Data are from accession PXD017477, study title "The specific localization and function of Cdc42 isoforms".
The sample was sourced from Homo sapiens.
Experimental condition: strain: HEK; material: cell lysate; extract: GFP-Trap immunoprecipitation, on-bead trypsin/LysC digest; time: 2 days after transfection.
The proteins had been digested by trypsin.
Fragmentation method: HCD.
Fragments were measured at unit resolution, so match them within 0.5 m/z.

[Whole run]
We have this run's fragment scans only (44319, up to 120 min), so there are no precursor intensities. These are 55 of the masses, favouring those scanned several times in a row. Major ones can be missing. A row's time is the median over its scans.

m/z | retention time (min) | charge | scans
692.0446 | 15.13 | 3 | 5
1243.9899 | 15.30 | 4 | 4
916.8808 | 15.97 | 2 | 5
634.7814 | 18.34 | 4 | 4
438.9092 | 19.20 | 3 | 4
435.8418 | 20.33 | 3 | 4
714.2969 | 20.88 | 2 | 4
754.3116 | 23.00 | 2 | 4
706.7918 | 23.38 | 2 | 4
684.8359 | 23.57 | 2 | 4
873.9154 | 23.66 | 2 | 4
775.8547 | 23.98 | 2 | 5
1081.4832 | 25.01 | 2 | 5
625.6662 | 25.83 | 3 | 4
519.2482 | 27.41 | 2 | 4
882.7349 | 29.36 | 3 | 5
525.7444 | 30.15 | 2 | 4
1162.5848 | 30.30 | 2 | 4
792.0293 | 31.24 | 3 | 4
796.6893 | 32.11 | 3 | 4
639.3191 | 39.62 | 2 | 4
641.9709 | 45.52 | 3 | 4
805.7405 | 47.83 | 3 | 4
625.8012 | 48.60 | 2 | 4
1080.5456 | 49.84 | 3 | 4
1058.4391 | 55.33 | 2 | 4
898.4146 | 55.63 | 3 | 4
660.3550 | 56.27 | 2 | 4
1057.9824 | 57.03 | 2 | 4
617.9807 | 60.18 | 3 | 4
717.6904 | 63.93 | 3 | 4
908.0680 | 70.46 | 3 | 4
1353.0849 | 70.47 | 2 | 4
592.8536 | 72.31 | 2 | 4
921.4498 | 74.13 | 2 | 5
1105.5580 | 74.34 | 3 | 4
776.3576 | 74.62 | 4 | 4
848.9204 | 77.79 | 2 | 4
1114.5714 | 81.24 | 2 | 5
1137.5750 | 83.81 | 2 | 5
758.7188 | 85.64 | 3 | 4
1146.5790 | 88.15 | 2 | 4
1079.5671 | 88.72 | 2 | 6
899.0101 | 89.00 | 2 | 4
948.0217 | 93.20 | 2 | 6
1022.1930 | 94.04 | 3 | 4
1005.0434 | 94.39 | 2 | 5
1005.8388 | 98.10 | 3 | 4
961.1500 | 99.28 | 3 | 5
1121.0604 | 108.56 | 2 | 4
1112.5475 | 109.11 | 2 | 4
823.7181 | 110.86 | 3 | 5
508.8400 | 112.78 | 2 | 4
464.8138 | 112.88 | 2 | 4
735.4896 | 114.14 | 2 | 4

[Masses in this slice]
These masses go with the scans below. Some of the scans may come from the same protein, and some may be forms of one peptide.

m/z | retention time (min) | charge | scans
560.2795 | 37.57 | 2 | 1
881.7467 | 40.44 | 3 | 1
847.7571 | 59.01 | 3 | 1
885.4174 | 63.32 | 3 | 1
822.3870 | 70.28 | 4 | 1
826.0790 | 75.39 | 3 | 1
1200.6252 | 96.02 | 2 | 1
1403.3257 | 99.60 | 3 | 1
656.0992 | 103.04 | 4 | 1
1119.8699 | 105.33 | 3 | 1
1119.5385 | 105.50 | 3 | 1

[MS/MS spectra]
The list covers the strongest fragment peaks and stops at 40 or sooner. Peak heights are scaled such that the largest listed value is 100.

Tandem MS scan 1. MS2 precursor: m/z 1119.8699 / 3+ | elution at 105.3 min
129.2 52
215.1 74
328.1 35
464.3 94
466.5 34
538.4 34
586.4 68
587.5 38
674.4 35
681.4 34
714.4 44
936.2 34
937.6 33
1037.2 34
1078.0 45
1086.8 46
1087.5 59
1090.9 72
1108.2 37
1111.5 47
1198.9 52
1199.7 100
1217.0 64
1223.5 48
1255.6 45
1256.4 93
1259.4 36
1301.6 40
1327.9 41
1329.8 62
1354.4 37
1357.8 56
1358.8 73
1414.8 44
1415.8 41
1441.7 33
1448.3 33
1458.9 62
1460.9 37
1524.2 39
Interpretation: VDLNSNGFICDYELHELFKEANMPLPGYK picked at isotope +1
Reliability: likely, 65%
Not ruled out: VDLNSN[+0.9840]GFICDYELHELFKEANMPLPGYK (unlikely, 20%)
Peak annotations, taking the likeliest candidate: 464.3 [y4] | 674.4 [y6 +PL] | 1198.9 [y20++] | 1255.6 [y21++ +I] | 1357.8 [y23++ +GF] | 1414.8 [y24++ +N] | 1086.8 [y28+++] | 215.1 [b2 +VD] | 328.1 [b3 +L] | 1524.2 [b27++]

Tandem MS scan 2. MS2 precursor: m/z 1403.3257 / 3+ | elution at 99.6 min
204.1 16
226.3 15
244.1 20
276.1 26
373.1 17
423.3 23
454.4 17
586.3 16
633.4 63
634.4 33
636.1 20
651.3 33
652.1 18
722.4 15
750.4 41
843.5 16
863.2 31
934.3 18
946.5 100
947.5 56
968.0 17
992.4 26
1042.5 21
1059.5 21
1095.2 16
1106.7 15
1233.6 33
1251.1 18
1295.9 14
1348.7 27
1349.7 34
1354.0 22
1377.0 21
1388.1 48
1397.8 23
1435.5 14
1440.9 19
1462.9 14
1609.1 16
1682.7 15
Interpretation: AGDDYEVLELDDVPKENSSGSSPLDQVDSSLPSEPIFEK
Reliability: probable, 90%
Peak annotations: 276.1 [y2 +EK] | 423.3 [y3 +F] | 633.4 [y5 +PI] | 946.5 [y8 +PSE] | 1059.5 [y9 +L] | 1233.6 [y11 +SS] | 1348.7 [y12 +D] | 1388.1 [y26++] | 1609.1 [y30++] | 244.1 [b3 +AGD] | 651.3 [b6 +DYE] | 750.4 [b7 +V] | 863.2 [b8 +L] | 992.4 [b9 +E] | 1042.5 [y9-NH3] | 722.4 [a7] | 634.4 [y5 isotope] | 652.1 [b6 isotope] | 947.5 [y8 isotope]

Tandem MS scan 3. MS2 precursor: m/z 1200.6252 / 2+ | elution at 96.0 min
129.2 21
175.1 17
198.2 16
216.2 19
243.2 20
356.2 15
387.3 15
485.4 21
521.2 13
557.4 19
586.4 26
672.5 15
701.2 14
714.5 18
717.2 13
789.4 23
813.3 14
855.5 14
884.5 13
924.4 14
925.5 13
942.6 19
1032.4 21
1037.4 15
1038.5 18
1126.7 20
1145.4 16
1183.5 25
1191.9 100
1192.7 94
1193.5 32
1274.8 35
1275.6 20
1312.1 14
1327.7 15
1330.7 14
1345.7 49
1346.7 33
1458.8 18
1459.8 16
Interpretation: QNLSKEELIAELQDCEGLIVR
Reliability: probable, 90%
Peak annotations: 175.1 [y1 +R] | 387.3 [y3 +IV] | 557.4 [y5 +GL] | 789.4 [y7 +CE] | 1032.4 [y9 +QD] | 1145.4 [y10 +L] | 1274.8 [y11 +E] | 1345.7 [y12 +A] | 1458.8 [y13 +I] | 243.2 [b2 +QN] | 356.2 [b3 +L] | 942.6 [b8] | 1126.7 [b10 +IA] | 1327.7 [y12-H2O] | 924.4 [b8-H2O] | 1037.4 [b9-H2O] | 1038.5 [b9-NH3] | 672.5 [a6] | 1191.9 [p-H2O++] | 1275.6 [y11 isotope] | 1346.7 [y12 isotope] | 1459.8 [y13 isotope]

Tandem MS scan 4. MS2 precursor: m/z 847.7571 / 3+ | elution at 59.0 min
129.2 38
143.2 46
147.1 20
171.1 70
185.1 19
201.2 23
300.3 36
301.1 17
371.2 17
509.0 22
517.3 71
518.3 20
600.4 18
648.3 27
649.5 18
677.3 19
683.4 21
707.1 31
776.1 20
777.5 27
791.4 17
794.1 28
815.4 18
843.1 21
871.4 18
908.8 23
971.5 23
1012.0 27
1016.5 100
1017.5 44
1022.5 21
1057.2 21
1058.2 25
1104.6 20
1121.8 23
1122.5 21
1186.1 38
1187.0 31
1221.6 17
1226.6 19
Interpretation: VAEEAEEIHFKELPSAIMPGSEK
Reliability: probable, 90%
Peak annotations: 147.1 [y1 +K] | 517.3 [y5] | 648.3 [y6 +M] | 1016.5 [y10] | 509.0 [y10++] | 1057.2 [y19++] | 1121.8 [y20++ +E] | 1186.1 [y21++ +E] | 791.4 [y21+++] | 1221.6 [y22++ +A] | 171.1 [b2 +VA] | 300.3 [b3 +E] | 871.4 [b8] | 707.1 [b12++] | 129.2 [y1-H2O] | 143.2 [a2] | 518.3 [y5 isotope] | 1017.5 [y10 isotope]

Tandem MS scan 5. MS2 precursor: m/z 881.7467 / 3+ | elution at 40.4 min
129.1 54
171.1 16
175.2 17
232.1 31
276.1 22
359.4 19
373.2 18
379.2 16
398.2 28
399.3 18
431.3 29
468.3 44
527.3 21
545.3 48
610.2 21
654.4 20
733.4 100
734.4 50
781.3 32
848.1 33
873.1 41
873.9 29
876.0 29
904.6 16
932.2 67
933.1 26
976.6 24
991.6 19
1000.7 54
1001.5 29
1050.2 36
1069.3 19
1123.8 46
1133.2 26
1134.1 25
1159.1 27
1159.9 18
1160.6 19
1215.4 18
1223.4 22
Interpretation: TPQAFVHPSEQDGERGTLWQCKE
Reliability: probable, 90%
Peak annotations: 276.1 [y2 +KE] | 379.2 [y3 +C] | 932.2 [y16++] | 1000.7 [y17++ +H] | 1050.2 [y18++ +V] | 1123.8 [y19++ +F] | 1159.1 [y20++ +A] | 1223.4 [y21++ +Q] | 848.1 [y22+++ +P] | 398.2 [b4] | 545.3 [b5 +F] | 781.3 [b7 +VH] | 1069.3 [b19++] | 1133.2 [b20++ +Q] | 991.6 [y17-H2O++] | 527.3 [b5-H2O] | 171.1 [a2] | 876.0 [p-H2O+++]

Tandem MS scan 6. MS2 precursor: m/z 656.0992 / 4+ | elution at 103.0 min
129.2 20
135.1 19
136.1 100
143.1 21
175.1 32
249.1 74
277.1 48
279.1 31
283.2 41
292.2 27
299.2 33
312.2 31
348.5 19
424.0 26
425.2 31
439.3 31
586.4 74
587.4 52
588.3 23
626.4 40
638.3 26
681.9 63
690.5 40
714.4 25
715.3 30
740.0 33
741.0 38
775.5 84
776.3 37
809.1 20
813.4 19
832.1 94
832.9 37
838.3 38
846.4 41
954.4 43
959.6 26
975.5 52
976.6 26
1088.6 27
Interpretation: LYFYQMLLAVQYLHENGIIHR
Reliability: confident, 99%
Peak annotations: 175.1 [y1 +R] | 312.2 [y2 +H] | 425.2 [y3 +I] | 838.3 [y7] | 975.5 [y8 +H] | 1088.6 [y9 +L] | 626.4 [y10++ +Y] | 690.5 [y11++ +Q] | 740.0 [y12++ +V] | 775.5 [y13++ +A] | 832.1 [y14++ +L] | 954.4 [y16++ +ML] | 277.1 [b2 +LY] | 715.3 [b5 +FYQ] | 846.4 [b6 +M] | 959.6 [b7 +L] | 249.1 [a2] | 136.1 [imm. Y] | 976.6 [y8 isotope]

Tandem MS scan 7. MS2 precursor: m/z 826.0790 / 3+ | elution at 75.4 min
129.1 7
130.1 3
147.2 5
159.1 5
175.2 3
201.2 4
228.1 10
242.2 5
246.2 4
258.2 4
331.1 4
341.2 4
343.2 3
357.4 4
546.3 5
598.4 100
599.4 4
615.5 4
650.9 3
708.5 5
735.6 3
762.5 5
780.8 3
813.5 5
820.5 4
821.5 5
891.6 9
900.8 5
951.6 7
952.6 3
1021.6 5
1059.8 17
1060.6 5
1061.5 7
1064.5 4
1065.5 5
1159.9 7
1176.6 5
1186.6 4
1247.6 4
Interpretation: ASSLSEELKHFADGLETDGTLQK
Reliability: confident, 99%
Peak annotations: 147.2 [y1 +K] | 546.3 [y5] | 762.5 [y7 +TD] | 891.6 [y8 +E] | 1061.5 [y10 +GL] | 1176.6 [y11 +D] | 1247.6 [y12 +A] | 951.6 [y17++] | 1059.8 [y19++ +SE] | 159.1 [b2 +AS] | 246.2 [b3 +S] | 650.9 [b12++] | 708.5 [b13++ +D] | 129.1 [y1-H2O] | 258.2 [y2-NH3] | 821.5 [y15-H2O++] | 228.1 [b3-H2O] | 341.2 [b4-H2O] | 1064.5 [b10-H2O] | 1065.5 [b10-NH3]

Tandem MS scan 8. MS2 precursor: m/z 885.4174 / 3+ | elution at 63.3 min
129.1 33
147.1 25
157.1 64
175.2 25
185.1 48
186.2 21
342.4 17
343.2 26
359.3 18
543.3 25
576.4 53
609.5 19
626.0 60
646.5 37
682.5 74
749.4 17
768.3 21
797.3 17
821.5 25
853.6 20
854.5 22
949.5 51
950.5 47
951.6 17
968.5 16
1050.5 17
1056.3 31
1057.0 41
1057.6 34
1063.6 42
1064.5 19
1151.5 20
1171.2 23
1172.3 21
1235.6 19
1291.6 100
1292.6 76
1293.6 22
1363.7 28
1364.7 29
Interpretation: ALENDPDCRHVIPMNPNTDDLFK
Reliability: probable, 90%
Peak annotations: 147.1 [y1 +K] | 949.5 [y8] | 1063.6 [y9 +N] | 1291.6 [y11 +PM] | 646.5 [y11++] | 1057.0 [y18++] | 1171.2 [y20++ +ND] | 1235.6 [y21++ +E] | 185.1 [b2 +AL] | 543.3 [b5 +END] | 1151.5 [b10] | 576.4 [b10++] | 626.0 [b11++ +V] | 1363.7 [b12 +I] | 682.5 [b12++] | 853.6 [b15++ +PMN] | 129.1 [y1-H2O] | 157.1 [a2] | 1064.5 [y9 isotope] | 1292.6 [y11 isotope] | 1364.7 [b12 isotope]

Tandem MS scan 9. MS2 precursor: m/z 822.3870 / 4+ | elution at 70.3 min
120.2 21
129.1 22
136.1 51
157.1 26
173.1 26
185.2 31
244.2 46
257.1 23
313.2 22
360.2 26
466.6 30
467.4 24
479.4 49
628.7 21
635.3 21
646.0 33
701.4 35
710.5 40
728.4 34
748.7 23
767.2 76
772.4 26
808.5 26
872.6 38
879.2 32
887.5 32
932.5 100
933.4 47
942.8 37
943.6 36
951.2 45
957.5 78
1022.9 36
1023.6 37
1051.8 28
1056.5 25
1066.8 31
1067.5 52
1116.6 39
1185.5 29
Interpretation: LRDSANANDVETVQQLLEDGADPCAADDKGR
Reliability: probable, 90%
Peak annotations: 360.2 [y3 +KGR] | 932.5 [y9] | 646.0 [y13++] | 767.2 [y15++ +LE] | 887.5 [y17++ +QL] | 951.2 [y18++ +Q] | 1051.8 [y20++ +TV] | 701.4 [y20+++] | 728.4 [b7] | 957.5 [b9 +ND] | 479.4 [b9++] | 1185.5 [b11 +VE] | 157.1 [y1-H2O] | 710.5 [y14++ or b7-H2O] | 1056.5 [b10 or b19++] | 933.4 [y9 isotope]

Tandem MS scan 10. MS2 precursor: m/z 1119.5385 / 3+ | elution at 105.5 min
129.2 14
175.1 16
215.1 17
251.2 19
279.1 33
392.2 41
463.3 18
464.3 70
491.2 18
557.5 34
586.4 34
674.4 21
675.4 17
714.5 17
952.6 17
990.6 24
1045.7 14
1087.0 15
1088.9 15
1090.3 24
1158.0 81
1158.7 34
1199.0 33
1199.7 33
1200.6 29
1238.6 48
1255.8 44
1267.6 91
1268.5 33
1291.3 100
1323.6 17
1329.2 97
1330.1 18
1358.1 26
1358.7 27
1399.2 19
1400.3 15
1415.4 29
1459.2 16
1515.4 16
Interpretation: VDLNSNGFICDYELHELFKEANMPLPGYK
Reliability: probable, 90%
Peak annotations: 464.3 [y4] | 674.4 [y6 +PL] | 990.6 [y9 +ANM] | 1090.3 [y18++] | 1199.0 [y20++ +CD] | 1255.8 [y21++ +I] | 1329.2 [y22++ +F] | 1358.1 [y23++ +G] | 215.1 [b2 +VD] | 129.2 [y1-H2O] | 1323.6 [b12-H2O] | 1267.6 [b22-H2O++] | 1515.4 [y26++ or b27-H2O++]

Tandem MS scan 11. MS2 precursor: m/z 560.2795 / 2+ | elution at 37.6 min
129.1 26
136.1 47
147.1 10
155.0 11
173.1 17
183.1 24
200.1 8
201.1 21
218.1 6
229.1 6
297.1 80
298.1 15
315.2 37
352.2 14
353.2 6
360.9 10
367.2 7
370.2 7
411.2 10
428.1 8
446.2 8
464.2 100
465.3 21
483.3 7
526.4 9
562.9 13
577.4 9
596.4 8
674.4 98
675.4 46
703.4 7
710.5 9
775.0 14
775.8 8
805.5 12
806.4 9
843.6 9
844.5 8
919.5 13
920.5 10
Interpretation: EANMPLPGYK
Reliability: confident, 99%
Peak annotations: 147.1 [y1 +K] | 367.2 [y3 +GY] | 464.2 [y4 +P] | 577.4 [y5 +L] | 674.4 [y6 +P] | 805.5 [y7 +M] | 919.5 [y8 +N] | 201.1 [b2 +EA] | 315.2 [b3 +N] | 446.2 [b4 +M] | 129.1 [y1-H2O] | 183.1 [b2-H2O] | 297.1 [b3-H2O] | 428.1 [b4-H2O] | 173.1 [a2] | 136.1 [imm. Y] | 465.3 [y4 isotope] | 675.4 [y6 isotope] | 920.5 [y8 isotope]

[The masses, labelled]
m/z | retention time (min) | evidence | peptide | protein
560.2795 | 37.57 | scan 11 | EANMPLPGYK | PLS3
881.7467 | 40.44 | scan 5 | TPQAFVHPSEQDGERGTLWQCKE | THUMPD3
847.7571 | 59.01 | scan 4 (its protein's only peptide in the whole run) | VAEEAEEIHFKELPSAIMPGSEK | NEK4 (rests on one peptide)
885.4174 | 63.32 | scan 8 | ALENDPDCRHVIPMNPNTDDLFK | PLS3
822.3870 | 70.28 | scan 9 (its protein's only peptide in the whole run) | LRDSANANDVETVQQLLEDGADPCAADDKGR | ANKRD54 (rests on one peptide)
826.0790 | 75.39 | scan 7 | ASSLSEELKHFADGLETDGTLQK | DSN1
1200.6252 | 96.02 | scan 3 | QNLSKEELIAELQDCEGLIVR | PHGDH
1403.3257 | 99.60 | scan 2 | AGDDYEVLELDDVPKENSSGSSPLDQVDSSLPSEPIFEK | PJA2
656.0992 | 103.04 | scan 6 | LYFYQMLLAVQYLHENGIIHR | CHEK2
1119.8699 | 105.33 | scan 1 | VDLNSNGFICDYELHELFKEANMPLPGYK picked at isotope +1 (uncertain) | PLS3
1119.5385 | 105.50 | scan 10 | VDLNSNGFICDYELHELFKEANMPLPGYK | PLS3

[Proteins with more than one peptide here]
- Scans 1, 8, 10 and 11: 3 peptides of Plastin-3 (PLS3, P13797). These scans cover residues 24-52 and 136-158 of its 630 residues.